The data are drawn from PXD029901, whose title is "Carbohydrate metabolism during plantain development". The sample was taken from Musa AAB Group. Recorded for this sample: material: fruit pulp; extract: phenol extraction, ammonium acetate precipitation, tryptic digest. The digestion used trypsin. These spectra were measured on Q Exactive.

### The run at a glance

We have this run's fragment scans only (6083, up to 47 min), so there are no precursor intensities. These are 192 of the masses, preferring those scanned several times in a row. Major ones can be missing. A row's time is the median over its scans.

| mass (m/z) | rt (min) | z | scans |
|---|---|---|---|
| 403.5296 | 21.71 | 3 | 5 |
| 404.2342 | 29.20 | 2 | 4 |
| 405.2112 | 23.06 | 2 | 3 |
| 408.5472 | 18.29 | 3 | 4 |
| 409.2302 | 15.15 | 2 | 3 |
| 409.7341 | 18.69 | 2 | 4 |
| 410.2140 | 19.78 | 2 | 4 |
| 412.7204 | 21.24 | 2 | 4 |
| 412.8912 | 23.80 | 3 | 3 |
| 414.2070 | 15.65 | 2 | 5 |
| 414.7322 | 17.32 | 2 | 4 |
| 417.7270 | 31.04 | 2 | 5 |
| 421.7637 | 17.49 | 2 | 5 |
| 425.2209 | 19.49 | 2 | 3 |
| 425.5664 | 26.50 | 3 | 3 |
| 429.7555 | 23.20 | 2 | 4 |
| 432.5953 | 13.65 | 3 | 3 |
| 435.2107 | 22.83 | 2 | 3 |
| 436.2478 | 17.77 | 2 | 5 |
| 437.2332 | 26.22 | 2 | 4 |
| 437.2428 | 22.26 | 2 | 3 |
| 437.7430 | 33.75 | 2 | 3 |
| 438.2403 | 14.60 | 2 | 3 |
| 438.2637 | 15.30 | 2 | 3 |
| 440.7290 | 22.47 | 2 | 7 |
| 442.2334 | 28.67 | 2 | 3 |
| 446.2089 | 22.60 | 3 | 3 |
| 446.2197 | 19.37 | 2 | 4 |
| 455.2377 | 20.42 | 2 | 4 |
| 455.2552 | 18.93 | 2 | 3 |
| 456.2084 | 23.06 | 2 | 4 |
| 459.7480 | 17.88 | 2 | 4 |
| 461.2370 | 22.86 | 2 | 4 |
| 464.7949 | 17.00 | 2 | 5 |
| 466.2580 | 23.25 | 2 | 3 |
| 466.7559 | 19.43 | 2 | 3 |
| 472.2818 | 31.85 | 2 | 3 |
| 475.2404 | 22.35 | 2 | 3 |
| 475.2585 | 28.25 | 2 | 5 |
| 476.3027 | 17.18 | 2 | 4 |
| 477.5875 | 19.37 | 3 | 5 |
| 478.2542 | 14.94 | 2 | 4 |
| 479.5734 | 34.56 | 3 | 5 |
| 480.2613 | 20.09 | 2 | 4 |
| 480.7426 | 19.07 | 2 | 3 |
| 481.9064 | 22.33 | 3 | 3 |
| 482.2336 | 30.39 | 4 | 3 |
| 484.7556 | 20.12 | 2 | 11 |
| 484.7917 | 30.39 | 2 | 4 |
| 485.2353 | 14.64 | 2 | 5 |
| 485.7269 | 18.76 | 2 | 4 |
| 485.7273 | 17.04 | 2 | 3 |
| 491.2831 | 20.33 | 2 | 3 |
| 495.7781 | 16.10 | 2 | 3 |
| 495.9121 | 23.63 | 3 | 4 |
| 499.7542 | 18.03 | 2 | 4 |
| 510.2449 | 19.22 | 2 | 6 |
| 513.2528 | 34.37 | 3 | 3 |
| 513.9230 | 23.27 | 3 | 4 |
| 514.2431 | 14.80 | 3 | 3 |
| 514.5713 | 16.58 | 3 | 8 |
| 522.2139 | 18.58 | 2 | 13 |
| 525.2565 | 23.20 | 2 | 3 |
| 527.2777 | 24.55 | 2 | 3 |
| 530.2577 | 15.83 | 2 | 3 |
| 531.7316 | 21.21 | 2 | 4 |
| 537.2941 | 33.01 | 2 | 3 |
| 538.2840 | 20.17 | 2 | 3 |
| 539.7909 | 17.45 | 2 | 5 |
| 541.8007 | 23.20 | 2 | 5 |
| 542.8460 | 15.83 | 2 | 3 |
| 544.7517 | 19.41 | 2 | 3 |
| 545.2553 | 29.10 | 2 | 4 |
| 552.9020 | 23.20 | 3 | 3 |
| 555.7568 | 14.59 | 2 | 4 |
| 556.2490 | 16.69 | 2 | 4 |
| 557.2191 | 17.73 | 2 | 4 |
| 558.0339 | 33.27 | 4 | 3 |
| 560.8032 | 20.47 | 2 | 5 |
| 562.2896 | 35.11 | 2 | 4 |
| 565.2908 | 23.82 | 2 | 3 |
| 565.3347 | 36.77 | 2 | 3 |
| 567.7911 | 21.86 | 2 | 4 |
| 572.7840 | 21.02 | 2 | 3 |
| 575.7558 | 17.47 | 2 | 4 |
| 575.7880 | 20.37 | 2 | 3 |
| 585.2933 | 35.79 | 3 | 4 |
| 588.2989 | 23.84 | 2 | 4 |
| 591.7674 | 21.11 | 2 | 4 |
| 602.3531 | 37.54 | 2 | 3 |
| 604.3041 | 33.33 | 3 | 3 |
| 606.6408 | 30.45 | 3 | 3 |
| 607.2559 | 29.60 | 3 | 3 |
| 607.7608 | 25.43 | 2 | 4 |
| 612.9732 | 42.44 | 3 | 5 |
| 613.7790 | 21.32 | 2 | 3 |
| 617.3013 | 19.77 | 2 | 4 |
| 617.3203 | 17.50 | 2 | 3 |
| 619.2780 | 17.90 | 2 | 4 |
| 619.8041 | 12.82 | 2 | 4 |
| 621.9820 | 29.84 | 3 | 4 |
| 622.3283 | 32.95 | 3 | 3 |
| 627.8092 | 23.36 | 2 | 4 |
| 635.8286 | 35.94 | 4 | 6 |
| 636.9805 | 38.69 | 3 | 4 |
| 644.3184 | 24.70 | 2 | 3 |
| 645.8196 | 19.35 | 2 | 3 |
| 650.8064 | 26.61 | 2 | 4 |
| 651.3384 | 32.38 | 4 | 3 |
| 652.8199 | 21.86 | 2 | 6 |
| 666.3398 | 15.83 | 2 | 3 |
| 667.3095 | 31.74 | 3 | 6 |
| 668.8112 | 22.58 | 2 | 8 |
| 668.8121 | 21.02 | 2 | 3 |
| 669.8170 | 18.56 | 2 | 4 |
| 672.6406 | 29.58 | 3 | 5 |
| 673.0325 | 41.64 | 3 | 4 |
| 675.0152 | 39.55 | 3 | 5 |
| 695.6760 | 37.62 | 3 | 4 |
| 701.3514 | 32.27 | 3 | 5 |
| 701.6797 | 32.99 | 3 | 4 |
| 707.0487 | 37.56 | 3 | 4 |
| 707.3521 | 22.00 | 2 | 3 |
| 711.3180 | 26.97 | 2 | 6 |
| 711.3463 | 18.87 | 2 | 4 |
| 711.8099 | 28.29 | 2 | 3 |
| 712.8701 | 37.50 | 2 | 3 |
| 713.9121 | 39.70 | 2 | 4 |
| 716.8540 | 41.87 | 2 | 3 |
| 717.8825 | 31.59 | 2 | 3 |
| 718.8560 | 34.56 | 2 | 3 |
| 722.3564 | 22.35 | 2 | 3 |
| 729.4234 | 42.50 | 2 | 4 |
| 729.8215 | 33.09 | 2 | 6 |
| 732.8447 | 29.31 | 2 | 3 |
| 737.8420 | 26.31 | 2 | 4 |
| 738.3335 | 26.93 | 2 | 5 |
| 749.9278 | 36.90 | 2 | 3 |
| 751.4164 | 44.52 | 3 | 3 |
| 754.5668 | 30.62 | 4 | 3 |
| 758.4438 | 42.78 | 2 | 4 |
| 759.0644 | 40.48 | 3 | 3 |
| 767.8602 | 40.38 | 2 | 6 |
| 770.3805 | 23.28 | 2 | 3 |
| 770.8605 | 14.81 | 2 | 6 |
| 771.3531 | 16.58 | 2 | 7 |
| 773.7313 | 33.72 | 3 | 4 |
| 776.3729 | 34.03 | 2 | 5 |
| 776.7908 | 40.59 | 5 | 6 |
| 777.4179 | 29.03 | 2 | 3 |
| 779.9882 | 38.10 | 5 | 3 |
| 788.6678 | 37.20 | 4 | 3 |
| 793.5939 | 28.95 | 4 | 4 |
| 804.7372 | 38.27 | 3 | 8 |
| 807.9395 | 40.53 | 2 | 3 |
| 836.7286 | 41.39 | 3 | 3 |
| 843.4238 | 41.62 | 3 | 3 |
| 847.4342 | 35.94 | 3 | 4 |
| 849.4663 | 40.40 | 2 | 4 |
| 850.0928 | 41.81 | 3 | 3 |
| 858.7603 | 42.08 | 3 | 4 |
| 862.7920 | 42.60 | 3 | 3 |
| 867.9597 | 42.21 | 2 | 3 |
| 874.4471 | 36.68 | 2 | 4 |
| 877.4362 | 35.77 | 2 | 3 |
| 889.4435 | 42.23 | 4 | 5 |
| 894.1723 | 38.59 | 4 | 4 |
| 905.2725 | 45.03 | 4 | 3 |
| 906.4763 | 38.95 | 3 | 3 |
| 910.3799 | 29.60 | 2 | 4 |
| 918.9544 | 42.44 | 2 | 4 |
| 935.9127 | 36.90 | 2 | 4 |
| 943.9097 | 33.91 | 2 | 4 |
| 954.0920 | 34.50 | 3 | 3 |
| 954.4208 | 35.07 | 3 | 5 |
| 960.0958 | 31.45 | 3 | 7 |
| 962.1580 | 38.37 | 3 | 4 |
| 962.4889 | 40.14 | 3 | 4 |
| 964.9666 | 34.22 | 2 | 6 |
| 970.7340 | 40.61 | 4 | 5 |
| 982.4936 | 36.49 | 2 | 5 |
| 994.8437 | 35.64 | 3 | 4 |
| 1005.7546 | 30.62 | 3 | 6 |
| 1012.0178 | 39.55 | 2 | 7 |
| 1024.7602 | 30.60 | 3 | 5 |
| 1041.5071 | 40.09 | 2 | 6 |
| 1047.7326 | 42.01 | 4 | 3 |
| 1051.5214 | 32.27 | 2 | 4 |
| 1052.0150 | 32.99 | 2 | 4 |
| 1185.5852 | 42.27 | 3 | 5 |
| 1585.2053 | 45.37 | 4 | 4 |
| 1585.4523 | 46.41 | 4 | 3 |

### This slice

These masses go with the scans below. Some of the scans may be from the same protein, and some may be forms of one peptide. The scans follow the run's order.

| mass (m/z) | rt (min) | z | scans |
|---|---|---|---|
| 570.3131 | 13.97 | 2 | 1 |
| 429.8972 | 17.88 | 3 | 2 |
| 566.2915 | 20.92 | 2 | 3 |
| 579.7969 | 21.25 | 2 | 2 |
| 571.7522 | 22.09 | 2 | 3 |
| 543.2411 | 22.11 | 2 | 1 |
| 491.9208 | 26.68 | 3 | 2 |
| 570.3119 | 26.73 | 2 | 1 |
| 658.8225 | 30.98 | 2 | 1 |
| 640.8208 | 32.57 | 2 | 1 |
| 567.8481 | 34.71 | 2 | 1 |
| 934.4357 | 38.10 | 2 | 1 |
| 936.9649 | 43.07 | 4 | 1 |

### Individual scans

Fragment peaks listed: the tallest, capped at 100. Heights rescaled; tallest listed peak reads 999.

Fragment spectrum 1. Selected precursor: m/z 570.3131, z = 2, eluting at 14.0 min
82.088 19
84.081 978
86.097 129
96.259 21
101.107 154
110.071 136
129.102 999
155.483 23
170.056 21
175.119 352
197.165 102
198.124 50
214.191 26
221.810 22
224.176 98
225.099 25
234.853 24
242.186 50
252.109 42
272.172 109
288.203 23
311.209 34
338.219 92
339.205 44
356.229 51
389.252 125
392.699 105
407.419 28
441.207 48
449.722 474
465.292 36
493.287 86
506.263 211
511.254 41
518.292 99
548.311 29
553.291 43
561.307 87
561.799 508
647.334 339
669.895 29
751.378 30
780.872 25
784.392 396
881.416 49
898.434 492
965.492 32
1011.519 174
Potential peptides:
* KLNHEETIR, 0.99
From: (wild Malaysian banana) hypothetical protein (GSMUA_105710.1, A0A8D7F4M5, Musa acuminata)
Ions assigned: 175.119 -> y1, 288.203 -> y2, 389.252 -> y3, 518.292 -> y4, 647.334 -> y5, 784.392 -> y6, 392.699 -> y6++, 898.434 -> y7, 449.722 -> y7++, 1011.519 -> y8, 506.263 -> y8++, 242.186 -> b2, 356.229 -> b3, 493.287 -> b4, 751.378 -> b6, 881.416 -> y7-NH3, 441.207 -> y7-NH3++, 224.176 -> b2-H2O, 338.219 -> b3-H2O, 339.205 -> b3-NH3, 101.107 -> a1, 214.191 -> a2, 465.292 -> a4, 561.307 -> precursor-H2O++, 561.799 -> precursor-NH3++, 252.109 -> int NH, 84.081 -> immonium K-NH3, 86.097 -> immonium L/I, 110.071 -> immonium H

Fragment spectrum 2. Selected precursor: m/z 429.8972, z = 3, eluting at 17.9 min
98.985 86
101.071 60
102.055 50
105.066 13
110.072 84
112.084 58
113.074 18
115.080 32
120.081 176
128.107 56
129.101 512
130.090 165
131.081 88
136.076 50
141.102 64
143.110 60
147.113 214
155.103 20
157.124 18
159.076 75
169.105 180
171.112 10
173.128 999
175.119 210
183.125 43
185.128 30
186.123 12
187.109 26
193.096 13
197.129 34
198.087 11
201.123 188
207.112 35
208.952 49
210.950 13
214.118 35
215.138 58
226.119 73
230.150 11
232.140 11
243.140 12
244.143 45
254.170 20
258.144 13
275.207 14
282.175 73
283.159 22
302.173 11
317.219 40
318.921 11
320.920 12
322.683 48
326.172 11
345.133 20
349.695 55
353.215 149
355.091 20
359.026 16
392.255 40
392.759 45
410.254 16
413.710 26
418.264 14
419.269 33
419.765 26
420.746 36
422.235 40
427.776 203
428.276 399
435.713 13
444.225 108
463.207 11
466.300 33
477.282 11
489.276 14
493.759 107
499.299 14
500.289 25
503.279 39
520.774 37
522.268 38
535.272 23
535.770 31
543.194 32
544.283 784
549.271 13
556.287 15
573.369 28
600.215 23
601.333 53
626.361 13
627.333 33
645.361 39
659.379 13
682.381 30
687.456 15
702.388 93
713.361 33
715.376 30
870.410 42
Potential peptides:
* SITVNEAQNRR, 0.99
From: a variant or close relative of (wild Malaysian banana) hypothetical protein (GSMUA_119690.1, A0A804IPQ8, Musa acuminata)
Ions assigned: 175.119 -> y1, 322.683 -> y5++, 444.225 -> y7++, 493.759 -> y8++, 544.283 -> y9++, 201.123 -> b2, 302.173 -> b3, 627.333 -> y5-NH3, 870.410 -> y7-NH3, 435.713 -> y7-NH3++, 535.770 -> y9-NH3++, 173.128 -> a2, 101.071 -> immonium Q, 102.055 -> immonium E

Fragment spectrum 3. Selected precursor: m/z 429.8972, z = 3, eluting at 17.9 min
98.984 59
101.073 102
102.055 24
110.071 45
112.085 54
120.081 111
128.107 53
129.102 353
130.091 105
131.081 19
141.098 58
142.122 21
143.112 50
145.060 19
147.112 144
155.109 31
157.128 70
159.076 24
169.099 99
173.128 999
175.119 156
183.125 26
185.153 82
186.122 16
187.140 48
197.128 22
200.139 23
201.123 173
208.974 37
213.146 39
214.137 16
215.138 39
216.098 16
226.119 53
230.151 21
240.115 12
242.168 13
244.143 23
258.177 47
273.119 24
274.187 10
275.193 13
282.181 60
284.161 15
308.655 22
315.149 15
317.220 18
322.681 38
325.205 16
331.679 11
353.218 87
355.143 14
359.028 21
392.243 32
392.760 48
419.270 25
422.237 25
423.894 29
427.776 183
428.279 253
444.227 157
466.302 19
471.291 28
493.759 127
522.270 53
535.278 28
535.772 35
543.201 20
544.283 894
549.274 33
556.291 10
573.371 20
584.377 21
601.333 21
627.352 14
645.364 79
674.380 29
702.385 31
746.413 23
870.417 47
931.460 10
Same precursor as scan 2 and at about the same time. The peaks in common include that scan's b2, y1, y5++, y7++, y8++ and y9++.
Potential peptides:
* SITVNEAQNRR, 0.99
From: a variant or close relative of (wild Malaysian banana) hypothetical protein (GSMUA_119690.1, A0A804IPQ8, Musa acuminata)
Ions assigned: 175.119 -> y1, 322.681 -> y5++, 444.227 -> y7++, 493.759 -> y8++, 544.283 -> y9++, 201.123 -> b2, 556.291 -> y4-NH3, 870.417 -> y7-NH3, 535.278 -> y9-H2O++, 535.772 -> y9-NH3++, 284.161 -> b3-H2O, 173.128 -> a2, 423.894 -> precursor-H2O+++, 197.128 -> int IT-H2O, 215.138 -> int IT, 102.055 -> immonium E

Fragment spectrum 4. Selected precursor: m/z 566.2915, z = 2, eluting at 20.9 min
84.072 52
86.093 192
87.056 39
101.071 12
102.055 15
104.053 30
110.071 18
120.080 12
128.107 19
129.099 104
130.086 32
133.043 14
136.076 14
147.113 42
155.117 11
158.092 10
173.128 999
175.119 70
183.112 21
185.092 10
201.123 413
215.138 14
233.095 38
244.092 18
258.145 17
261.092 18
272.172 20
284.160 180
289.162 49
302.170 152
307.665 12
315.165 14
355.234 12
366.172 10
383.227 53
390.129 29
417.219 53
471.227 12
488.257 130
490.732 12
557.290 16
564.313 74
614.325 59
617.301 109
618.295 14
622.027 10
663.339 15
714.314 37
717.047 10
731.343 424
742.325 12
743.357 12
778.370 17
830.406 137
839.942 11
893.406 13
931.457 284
Compared with scan 2, the neutral mass is about 156.10 Da lighter. Recurring here: scan 2's b2, b3 and y1. Shifted by that mass, divided by the ion's charge: that scan's y7++ to 366.172 (y6++ here).
Potential peptides:
* SITVNEAQNR, 0.99
From: a variant or close relative of (wild Malaysian banana) hypothetical protein (GSMUA_119690.1, A0A804IPQ8, Musa acuminata)
Ions assigned: 175.119 -> y1, 289.162 -> y2, 417.219 -> y3, 488.257 -> y4, 617.301 -> y5, 731.343 -> y6, 366.172 -> y6++, 830.406 -> y7, 931.457 -> y8, 201.123 -> b2, 302.170 -> b3, 158.092 -> y1-NH3, 471.227 -> y4-NH3, 714.314 -> y6-NH3, 183.112 -> b2-H2O, 284.160 -> b3-H2O, 383.227 -> b4-H2O, 173.128 -> a2, 557.290 -> precursor-H2O++, 215.138 -> int IT, 244.092 -> int NE, 315.165 -> int TVN, 87.056 -> immonium N, 101.071 -> immonium Q, 102.055 -> immonium E

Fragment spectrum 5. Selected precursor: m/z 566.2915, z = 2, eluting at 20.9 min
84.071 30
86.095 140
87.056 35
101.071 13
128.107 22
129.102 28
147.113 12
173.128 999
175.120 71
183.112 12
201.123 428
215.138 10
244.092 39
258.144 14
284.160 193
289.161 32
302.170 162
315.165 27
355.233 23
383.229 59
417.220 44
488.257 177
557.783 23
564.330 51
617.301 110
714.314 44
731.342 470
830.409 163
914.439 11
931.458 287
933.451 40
Same precursor as scan 4 and at about the same time. Recurring here: scan 4's y1, y2, y3, y4, y5, y6, y7 and y8.
Potential peptides:
* SITVNEAQNR, 0.99
From: a variant or close relative of (wild Malaysian banana) hypothetical protein (GSMUA_119690.1, A0A804IPQ8, Musa acuminata)
Ions assigned: 175.120 -> y1, 289.161 -> y2, 417.220 -> y3, 488.257 -> y4, 617.301 -> y5, 731.342 -> y6, 830.409 -> y7, 931.458 -> y8, 201.123 -> b2, 302.170 -> b3, 714.314 -> y6-NH3, 914.439 -> y8-NH3, 183.112 -> b2-H2O, 284.160 -> b3-H2O, 383.229 -> b4-H2O, 173.128 -> a2, 215.138 -> int IT, 244.092 -> int NE, 315.165 -> int TVN, 86.095 -> immonium L/I, 87.056 -> immonium N, 101.071 -> immonium Q

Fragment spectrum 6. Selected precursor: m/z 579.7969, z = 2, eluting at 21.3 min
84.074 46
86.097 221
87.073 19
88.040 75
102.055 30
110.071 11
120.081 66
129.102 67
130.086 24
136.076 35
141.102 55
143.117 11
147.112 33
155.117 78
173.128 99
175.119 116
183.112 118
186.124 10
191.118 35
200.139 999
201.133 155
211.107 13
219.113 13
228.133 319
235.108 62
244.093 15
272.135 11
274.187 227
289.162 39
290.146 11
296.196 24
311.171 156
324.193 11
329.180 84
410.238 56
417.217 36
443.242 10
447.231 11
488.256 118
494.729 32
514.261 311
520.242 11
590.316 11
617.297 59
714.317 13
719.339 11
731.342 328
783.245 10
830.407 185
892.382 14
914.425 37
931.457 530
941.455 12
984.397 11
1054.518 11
Potential peptides:
* NITVNEAQNR, 0.99
From: (wild Malaysian banana) hypothetical protein (GSMUA_119690.1, A0A804IPQ8, Musa acuminata)
Ions assigned: 175.119 -> y1, 289.162 -> y2, 417.217 -> y3, 488.256 -> y4, 617.297 -> y5, 731.342 -> y6, 830.407 -> y7, 931.457 -> y8, 228.133 -> b2, 329.180 -> b3, 272.135 -> y2-NH3, 714.317 -> y6-NH3, 914.425 -> y8-NH3, 514.261 -> y9-NH3++, 211.107 -> b2-NH3, 311.171 -> b3-H2O, 410.238 -> b4-H2O, 200.139 -> a2, 244.093 -> int NE, 86.097 -> immonium L/I, 102.055 -> immonium E

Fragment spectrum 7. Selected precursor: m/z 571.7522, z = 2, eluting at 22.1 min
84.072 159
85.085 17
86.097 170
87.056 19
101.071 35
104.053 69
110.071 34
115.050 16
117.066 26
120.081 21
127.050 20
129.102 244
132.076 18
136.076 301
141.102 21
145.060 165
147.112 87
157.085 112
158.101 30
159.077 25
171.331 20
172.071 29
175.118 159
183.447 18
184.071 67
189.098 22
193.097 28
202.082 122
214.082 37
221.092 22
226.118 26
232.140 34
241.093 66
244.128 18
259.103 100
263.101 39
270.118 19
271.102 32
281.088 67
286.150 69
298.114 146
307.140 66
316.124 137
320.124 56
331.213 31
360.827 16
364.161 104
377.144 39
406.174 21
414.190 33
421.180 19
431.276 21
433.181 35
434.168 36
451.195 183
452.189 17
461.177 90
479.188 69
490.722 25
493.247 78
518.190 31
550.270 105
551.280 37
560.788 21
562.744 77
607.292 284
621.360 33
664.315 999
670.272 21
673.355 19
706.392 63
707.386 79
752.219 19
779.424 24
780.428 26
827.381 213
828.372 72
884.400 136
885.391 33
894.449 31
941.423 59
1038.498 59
Potential peptides:
* SGGGGYGGGGGGFR, 0.99
From: (wild Malaysian banana) hypothetical protein (GSMUA_119690.1, A0A804IPQ8, Musa acuminata)
Ions assigned: 175.118 -> y1, 493.247 -> y5, 550.270 -> y6, 607.292 -> y7, 664.315 -> y8, 827.381 -> y9, 414.190 -> y9++, 884.400 -> y10, 941.423 -> y11, 145.060 -> b2, 202.082 -> b3, 259.103 -> b4, 316.124 -> b5, 479.188 -> b6, 127.050 -> b2-H2O, 184.071 -> b3-H2O, 241.093 -> b4-H2O, 298.114 -> b5-H2O, 461.177 -> b6-H2O, 117.066 -> a2, 451.195 -> a6, 562.744 -> precursor-H2O++, 87.056 -> int GG-CO, 115.050 -> int GG, 172.071 -> int GGG, 193.097 -> int GY-CO, 221.092 -> int GY, 120.081 -> immonium F, 136.076 -> immonium Y

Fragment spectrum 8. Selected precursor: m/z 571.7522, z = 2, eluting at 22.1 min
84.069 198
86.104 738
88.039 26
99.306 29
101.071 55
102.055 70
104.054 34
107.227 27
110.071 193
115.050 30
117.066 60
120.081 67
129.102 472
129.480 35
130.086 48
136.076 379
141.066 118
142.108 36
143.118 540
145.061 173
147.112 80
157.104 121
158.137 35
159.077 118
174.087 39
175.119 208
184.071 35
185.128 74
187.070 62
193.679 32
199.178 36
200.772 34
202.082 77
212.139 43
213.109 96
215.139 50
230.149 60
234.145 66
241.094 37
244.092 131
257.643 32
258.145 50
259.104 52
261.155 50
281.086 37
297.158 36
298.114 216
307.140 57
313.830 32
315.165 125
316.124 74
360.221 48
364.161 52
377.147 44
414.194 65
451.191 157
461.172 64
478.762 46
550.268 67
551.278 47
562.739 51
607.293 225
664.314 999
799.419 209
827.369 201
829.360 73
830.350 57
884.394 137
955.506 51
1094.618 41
The same precursor as scan 7 and at about the same time. Shared peaks include scan 7's b4, b5, y1, y6, y7, y8, y9++ and y10.
Potential peptides:
* SGGGGYGGGGGGFR, 0.99
From: (wild Malaysian banana) hypothetical protein (GSMUA_119690.1, A0A804IPQ8, Musa acuminata)
Ions assigned: 175.119 -> y1, 550.268 -> y6, 607.293 -> y7, 664.314 -> y8, 414.194 -> y9++, 884.394 -> y10, 145.061 -> b2, 202.082 -> b3, 259.104 -> b4, 316.124 -> b5, 184.071 -> b3-H2O, 241.094 -> b4-H2O, 298.114 -> b5-H2O, 461.172 -> b6-H2O, 117.066 -> a2, 174.087 -> a3, 120.081 -> immonium F, 136.076 -> immonium Y

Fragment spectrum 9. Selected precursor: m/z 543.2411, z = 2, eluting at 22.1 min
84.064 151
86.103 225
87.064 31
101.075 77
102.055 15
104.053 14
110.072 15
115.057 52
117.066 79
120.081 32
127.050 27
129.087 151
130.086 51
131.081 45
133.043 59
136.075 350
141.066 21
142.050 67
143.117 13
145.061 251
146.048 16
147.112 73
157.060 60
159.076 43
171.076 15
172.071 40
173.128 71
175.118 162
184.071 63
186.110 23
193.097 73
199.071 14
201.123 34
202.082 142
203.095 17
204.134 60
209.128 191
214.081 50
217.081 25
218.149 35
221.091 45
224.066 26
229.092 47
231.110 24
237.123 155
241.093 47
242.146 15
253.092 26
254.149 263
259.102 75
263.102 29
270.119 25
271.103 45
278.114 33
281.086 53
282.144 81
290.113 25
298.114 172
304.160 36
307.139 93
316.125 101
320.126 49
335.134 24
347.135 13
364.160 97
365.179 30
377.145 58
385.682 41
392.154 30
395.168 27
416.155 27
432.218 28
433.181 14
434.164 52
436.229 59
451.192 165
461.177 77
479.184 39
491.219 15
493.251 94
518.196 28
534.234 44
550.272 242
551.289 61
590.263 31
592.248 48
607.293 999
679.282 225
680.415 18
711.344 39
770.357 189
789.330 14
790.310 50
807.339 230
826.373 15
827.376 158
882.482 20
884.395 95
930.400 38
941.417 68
Potential peptides:
* SGGGGYGGGGGFR, 0.99
From: (wild Malaysian banana) hypothetical protein (GSMUA_119690.1, A0A804IPQ8, Musa acuminata)
Ions assigned: 175.118 -> y1, 436.229 -> y4, 493.251 -> y5, 550.272 -> y6, 607.293 -> y7, 770.357 -> y8, 385.682 -> y8++, 827.376 -> y9, 884.395 -> y10, 941.417 -> y11, 145.061 -> b2, 202.082 -> b3, 259.102 -> b4, 316.125 -> b5, 479.184 -> b6, 590.263 -> y7-NH3, 127.050 -> b2-H2O, 184.071 -> b3-H2O, 241.093 -> b4-H2O, 298.114 -> b5-H2O, 461.177 -> b6-H2O, 518.196 -> b7-H2O, 117.066 -> a2, 231.110 -> a4, 451.192 -> a6, 534.234 -> precursor-H2O++, 172.071 -> int GGG, 193.097 -> int GY-CO, 221.091 -> int GY, 229.092 -> int GGGG, 278.114 -> int GGY, 335.134 -> int GGGY, 120.081 -> immonium F, 136.075 -> immonium Y

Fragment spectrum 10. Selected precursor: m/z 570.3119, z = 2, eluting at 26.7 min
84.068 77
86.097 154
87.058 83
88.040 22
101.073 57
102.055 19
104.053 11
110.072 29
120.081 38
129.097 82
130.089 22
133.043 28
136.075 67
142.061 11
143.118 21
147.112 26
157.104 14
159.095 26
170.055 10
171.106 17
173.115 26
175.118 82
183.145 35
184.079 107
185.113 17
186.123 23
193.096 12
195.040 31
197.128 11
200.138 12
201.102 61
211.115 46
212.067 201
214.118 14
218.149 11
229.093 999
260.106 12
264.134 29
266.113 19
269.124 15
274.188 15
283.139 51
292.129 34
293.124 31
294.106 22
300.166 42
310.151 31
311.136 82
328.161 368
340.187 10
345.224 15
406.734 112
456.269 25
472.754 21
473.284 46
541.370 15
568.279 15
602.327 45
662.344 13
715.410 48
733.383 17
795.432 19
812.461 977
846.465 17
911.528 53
Potential peptides:
* NNVPLEQAVR, 0.99
From: (wild Malaysian banana) hypothetical protein (GSMUA_105710.1, A0A8D7F4M5, Musa acuminata)
Ions assigned: 175.118 -> y1, 274.188 -> y2, 345.224 -> y3, 473.284 -> y4, 602.327 -> y5, 715.410 -> y6, 812.461 -> y7, 406.734 -> y7++, 911.528 -> y8, 456.269 -> y8++, 229.093 -> b2, 328.161 -> b3, 795.432 -> y7-NH3, 212.067 -> b2-NH3, 310.151 -> b3-H2O, 311.136 -> b3-NH3, 300.166 -> a3, 186.123 -> int NV-CO, 197.128 -> int VP, 214.118 -> int NV, 340.187 -> int PLE, 86.097 -> immonium L/I, 102.055 -> immonium E

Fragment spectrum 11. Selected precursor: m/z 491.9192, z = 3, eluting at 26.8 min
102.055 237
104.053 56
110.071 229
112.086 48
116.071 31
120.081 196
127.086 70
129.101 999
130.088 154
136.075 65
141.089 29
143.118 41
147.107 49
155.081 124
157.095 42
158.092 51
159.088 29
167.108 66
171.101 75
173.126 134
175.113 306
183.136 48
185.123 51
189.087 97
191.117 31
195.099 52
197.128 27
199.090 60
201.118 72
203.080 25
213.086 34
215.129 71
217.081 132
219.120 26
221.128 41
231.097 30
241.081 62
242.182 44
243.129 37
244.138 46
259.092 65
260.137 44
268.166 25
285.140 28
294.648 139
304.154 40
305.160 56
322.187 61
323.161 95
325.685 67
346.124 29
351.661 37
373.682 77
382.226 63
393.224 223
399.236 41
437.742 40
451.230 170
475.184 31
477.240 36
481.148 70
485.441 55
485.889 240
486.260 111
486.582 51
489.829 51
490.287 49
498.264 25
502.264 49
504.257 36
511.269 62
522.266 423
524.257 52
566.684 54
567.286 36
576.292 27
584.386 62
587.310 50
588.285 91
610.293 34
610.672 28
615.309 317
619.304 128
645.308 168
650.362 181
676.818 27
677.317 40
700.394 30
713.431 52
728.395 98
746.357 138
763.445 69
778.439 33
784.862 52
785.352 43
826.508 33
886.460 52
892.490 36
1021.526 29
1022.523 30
Potential peptides:
* RLESELTGHFER, 0.98
From: (wild Malaysian banana) hypothetical protein (GSMUA_105710.1, A0A8D7F4M5, Musa acuminata)
Ions assigned: 451.230 -> y3, 588.285 -> y4, 294.648 -> y4++, 645.308 -> y5, 323.161 -> y5++, 746.357 -> y6, 373.682 -> y6++, 399.236 -> b3, 486.260 -> b4, 615.309 -> b5, 728.395 -> b6, 886.460 -> b8, 158.092 -> y1-NH3, 127.086 -> b2-NH3++, 191.117 -> b3-H2O++, 587.310 -> a5, 700.394 -> a6, 346.124 -> int ESE, 102.055 -> immonium E, 110.071 -> immonium H, 112.086 -> immonium R-NH3, 120.081 -> immonium F

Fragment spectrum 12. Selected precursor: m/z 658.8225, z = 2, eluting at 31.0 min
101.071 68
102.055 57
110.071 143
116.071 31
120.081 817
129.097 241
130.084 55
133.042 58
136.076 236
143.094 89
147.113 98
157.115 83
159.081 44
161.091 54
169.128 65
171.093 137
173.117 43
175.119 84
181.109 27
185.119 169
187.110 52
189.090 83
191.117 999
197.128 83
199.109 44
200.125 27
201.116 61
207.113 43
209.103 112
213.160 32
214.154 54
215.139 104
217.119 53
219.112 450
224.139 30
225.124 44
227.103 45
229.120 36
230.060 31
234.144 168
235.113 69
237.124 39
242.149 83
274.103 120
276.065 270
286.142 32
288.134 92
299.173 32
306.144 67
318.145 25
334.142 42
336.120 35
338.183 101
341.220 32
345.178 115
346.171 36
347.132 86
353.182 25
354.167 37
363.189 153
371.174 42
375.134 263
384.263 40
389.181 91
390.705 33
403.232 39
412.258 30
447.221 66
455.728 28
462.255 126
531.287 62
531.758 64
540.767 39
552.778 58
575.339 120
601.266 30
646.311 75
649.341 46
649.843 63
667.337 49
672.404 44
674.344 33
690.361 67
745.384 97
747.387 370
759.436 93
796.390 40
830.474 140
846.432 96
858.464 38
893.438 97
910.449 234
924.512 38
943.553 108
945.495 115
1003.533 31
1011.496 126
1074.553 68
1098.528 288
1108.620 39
Potential peptides:
* AFSTYGDIVESK, 0.99
From: (wild Malaysian banana) hypothetical protein (GSMUA_119690.1, A0A804IPQ8, Musa acuminata)
Ions assigned: 147.113 -> y1, 234.144 -> y2, 363.189 -> y3, 462.255 -> y4, 575.339 -> y5, 690.361 -> y6, 747.387 -> y7, 910.449 -> y8, 455.728 -> y8++, 1011.496 -> y9, 1098.528 -> y10, 219.112 -> b2, 306.144 -> b3, 130.084 -> y1-NH3, 217.119 -> y2-NH3, 345.178 -> y3-H2O, 540.767 -> y10-H2O++, 288.134 -> b3-H2O, 389.181 -> b4-H2O, 191.117 -> a2, 213.160 -> int IV, 229.120 -> int DI, 286.142 -> int GDI, 336.120 -> int YGD, 102.055 -> immonium E, 120.081 -> immonium F, 136.076 -> immonium Y

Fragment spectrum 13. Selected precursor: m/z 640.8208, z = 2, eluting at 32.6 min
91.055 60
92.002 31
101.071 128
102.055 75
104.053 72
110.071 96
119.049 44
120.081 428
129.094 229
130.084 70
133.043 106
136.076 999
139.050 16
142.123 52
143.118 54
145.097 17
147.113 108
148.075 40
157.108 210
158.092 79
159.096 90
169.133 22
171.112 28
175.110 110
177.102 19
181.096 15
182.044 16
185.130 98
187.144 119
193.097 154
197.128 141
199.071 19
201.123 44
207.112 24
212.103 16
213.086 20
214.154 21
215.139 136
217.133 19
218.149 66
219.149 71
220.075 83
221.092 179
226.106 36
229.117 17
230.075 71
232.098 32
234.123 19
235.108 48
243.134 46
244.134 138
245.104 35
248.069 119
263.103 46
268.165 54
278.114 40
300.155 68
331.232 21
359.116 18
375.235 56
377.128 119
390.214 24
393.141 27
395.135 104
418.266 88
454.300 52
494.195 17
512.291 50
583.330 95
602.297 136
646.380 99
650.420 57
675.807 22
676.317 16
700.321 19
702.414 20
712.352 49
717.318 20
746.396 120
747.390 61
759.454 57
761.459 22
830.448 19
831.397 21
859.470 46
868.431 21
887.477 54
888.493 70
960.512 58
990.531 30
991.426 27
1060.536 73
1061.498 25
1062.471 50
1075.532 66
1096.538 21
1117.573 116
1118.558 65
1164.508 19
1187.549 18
Potential peptides:
* YGGDEIDISLAK, 0.99
From: (wild Malaysian banana) hypothetical protein (GSMUA_105710.1, A0A8D7F4M5, Musa acuminata)
Ions assigned: 147.113 -> y1, 218.149 -> y2, 331.232 -> y3, 418.266 -> y4, 646.380 -> y6, 759.454 -> y7, 888.493 -> y8, 1060.536 -> y10, 1117.573 -> y11, 221.092 -> b2, 278.114 -> b3, 393.141 -> b4, 201.123 -> y2-NH3, 193.097 -> a2, 230.075 -> int GGD, 102.055 -> immonium E, 136.076 -> immonium Y
Probable second peptide in the scan: C[Carbamidomethyl]SFVGYQDTLYAHSLR/3 at m/z 639.64, with 248.069 -> b2, 375.235 -> y3, 395.135 -> b3, 512.291 -> y4, 583.330 -> y5, 746.396 -> y6

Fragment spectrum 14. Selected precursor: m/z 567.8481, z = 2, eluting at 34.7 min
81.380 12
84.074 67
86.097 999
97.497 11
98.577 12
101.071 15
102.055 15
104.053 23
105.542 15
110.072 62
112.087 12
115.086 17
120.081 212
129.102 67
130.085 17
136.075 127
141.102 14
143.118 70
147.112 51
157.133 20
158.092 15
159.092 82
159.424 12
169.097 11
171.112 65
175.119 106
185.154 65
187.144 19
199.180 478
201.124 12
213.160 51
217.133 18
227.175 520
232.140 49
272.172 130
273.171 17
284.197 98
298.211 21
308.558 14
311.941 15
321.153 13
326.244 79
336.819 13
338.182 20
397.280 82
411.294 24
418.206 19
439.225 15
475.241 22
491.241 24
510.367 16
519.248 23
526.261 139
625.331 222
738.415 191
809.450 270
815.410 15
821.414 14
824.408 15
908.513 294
Potential peptides:
* LLVALVSTYR, 0.99
From: (wild Malaysian banana) hypothetical protein (GSMUA_105710.1, A0A8D7F4M5, Musa acuminata)
Ions assigned: 175.119 -> y1, 338.182 -> y2, 439.225 -> y3, 526.261 -> y4, 625.331 -> y5, 738.415 -> y6, 809.450 -> y7, 908.513 -> y8, 227.175 -> b2, 326.244 -> b3, 397.280 -> b4, 510.367 -> b5, 158.092 -> y1-NH3, 321.153 -> y2-NH3, 199.180 -> a2, 143.118 -> int VA-CO, 171.112 -> int VA, 213.160 -> int LV, 284.197 -> int LVA, 86.097 -> immonium L/I, 112.087 -> immonium R-NH3, 136.075 -> immonium Y

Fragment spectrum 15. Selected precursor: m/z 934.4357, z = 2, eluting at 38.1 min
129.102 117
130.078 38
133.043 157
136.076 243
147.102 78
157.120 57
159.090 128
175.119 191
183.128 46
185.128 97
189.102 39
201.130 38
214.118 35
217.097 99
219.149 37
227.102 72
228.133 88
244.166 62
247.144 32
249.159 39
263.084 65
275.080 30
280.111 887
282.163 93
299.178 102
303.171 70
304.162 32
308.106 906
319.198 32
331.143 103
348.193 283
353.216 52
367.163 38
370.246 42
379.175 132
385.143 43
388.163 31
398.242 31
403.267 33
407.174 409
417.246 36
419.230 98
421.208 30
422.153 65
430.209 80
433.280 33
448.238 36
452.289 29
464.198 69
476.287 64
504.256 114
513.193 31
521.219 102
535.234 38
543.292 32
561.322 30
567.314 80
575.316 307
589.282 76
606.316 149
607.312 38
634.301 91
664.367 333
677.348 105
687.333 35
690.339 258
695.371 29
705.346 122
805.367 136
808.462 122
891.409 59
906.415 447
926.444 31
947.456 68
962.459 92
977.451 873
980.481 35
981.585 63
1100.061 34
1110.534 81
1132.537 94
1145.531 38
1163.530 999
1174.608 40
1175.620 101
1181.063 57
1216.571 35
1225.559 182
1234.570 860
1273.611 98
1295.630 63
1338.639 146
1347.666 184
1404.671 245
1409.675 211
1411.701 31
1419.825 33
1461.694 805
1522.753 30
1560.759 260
Potential peptides:
* C[Carbamidomethyl]FVGGLAWATDDASLER, 0.99
From: (wild Malaysian banana) hypothetical protein (GSMUA_119690.1, A0A804IPQ8, Musa acuminata)
Ions assigned: 175.119 -> y1, 304.162 -> y2, 417.246 -> y3, 575.316 -> y5, 690.339 -> y6, 805.367 -> y7, 906.415 -> y8, 977.451 -> y9, 1163.530 -> y10, 1234.570 -> y11, 1347.666 -> y12, 1404.671 -> y13, 1461.694 -> y14, 1560.759 -> y15, 308.106 -> b2, 407.174 -> b3, 464.198 -> b4, 521.219 -> b5, 634.301 -> b6, 705.346 -> b7, 891.409 -> b8, 962.459 -> b9, 1145.531 -> y10-H2O, 1216.571 -> y11-H2O, 687.333 -> b7-H2O, 133.043 -> a1, 280.111 -> a2, 379.175 -> a3, 677.348 -> a7, 185.128 -> int LA, 214.118 -> int VGG, 219.149 -> int FV-CO, 228.133 -> int GGL, 247.144 -> int FV, 430.209 -> int AWAT, 159.090 -> immonium W
Probable second peptide in the scan: APIAVGDALPEGTLAC[Carbamidomethyl]FDENDQLQQVSVHALAAGKK/4 at m/z 934.23, with 353.216 -> b4, 403.267 -> y4, 452.289 -> b5, 695.371 -> b8, 981.585 -> y10

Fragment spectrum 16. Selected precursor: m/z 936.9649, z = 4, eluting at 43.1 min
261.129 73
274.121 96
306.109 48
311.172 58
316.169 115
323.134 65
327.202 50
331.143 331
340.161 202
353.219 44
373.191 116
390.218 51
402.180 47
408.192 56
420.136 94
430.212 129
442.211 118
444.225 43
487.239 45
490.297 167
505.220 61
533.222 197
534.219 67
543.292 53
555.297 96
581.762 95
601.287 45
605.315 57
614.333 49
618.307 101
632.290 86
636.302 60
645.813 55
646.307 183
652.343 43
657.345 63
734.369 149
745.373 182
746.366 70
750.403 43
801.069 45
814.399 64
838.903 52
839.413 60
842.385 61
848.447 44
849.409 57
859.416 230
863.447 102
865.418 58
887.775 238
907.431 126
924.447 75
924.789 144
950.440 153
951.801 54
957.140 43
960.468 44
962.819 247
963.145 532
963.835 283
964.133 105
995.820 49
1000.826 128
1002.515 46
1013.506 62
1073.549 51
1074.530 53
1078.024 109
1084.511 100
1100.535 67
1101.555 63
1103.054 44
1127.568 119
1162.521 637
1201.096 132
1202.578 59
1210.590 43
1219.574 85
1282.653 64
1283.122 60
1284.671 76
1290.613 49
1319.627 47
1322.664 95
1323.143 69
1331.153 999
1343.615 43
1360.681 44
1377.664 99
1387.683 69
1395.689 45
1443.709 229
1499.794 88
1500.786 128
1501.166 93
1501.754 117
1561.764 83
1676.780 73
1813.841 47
Potential peptides:
* MAIGC[Carbamidomethyl]IVNPQPYFVEVLHDALSKPDTDEDTLTR, 0.99
From: (wild Malaysian banana) hypothetical protein (GSMUA_105710.1, A0A8D7F4M5, Musa acuminata)
Ions assigned: 490.297 -> y4, 605.315 -> y5, 734.369 -> y6, 849.409 -> y7, 950.440 -> y8, 1162.521 -> y10, 581.762 -> y10++, 1290.613 -> y11, 645.813 -> y11++, 1377.664 -> y12, 1561.764 -> y14, 1676.780 -> y15, 838.903 -> y15++, 1813.841 -> y16, 907.431 -> y16++, 1013.506 -> y18++, 1078.024 -> y19++, 1127.568 -> y20++, 1201.096 -> y21++, 801.069 -> y21+++, 1331.153 -> y23++, 887.775 -> y23+++, 1443.709 -> y25++, 962.819 -> y25+++, 1000.826 -> y26+++, 316.169 -> b3, 373.191 -> b4, 533.222 -> b5, 646.307 -> b6, 745.373 -> b7, 859.416 -> b8, 1084.511 -> b10, 1322.664 -> y23-NH3++, 842.385 -> b8-NH3, 618.307 -> a6, 274.121 -> int C[Carbamidomethyl]I, 311.172 -> int VNP, 327.202 -> int IVN, 331.143 -> int IGC[Carbamidomethyl], 340.161 -> int NPQ, 402.180 -> int AIGC[Carbamidomethyl], 408.192 -> int PYF, 430.212 -> int GC[Carbamidomethyl]IV, 444.225 -> int IGC[Carbamidomethyl]I, 636.302 -> int PYFVE, 963.145 -> y25+++ iso1

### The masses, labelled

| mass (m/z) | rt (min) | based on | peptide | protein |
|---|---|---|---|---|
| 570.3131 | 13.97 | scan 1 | KLNHEETIR | (wild Malaysian banana) hypothetical protein (A0A8D7F4M5) |
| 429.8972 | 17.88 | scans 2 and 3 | SITVNEAQNRR | a variant or close relative of (wild Malaysian banana) hypothetical protein (A0A804IPQ8) |
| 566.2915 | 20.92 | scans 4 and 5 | SITVNEAQNR | a variant or close relative of (wild Malaysian banana) hypothetical protein (A0A804IPQ8) |
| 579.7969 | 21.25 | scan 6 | NITVNEAQNR | (wild Malaysian banana) hypothetical protein (A0A804IPQ8) |
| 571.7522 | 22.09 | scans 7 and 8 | SGGGGYGGGGGGFR | (wild Malaysian banana) hypothetical protein (A0A804IPQ8) |
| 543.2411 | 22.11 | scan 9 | SGGGGYGGGGGFR | (wild Malaysian banana) hypothetical protein (A0A804IPQ8) |
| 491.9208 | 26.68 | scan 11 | RLESELTGHFER | (wild Malaysian banana) hypothetical protein (A0A8D7F4M5) |
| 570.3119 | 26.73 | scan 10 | NNVPLEQAVR | (wild Malaysian banana) hypothetical protein (A0A8D7F4M5) |
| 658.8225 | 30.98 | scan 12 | AFSTYGDIVESK | (wild Malaysian banana) hypothetical protein (A0A804IPQ8) |
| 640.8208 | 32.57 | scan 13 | YGGDEIDISLAK | (wild Malaysian banana) hypothetical protein (A0A8D7F4M5) |
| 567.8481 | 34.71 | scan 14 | LLVALVSTYR | (wild Malaysian banana) hypothetical protein (A0A8D7F4M5) |
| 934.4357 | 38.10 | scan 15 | C[Carbamidomethyl]FVGGLAWATDDASLER | (wild Malaysian banana) hypothetical protein (A0A804IPQ8) |
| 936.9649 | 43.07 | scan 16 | MAIGC[Carbamidomethyl]IVNPQPYFVEVLHDALSKPDTDEDTLTR | (wild Malaysian banana) hypothetical protein (A0A8D7F4M5) |

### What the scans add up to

- Scans 1, 10, 11, 13, 14 and 16: 6 peptides of (wild Malaysian banana) hypothetical protein (GSMUA_105710.1, A0A8D7F4M5, Musa acuminata). These scans cover residues 64-75, 160-181, 195-203, 246-278 and 299-308 of its 325 residues.
- Scans 2, 3, 4, 5, 6, 7, 8, 9, 12 and 15: 7 peptides of (wild Malaysian banana) hypothetical protein (GSMUA_119690.1, A0A804IPQ8, Musa acuminata) or of its close relatives.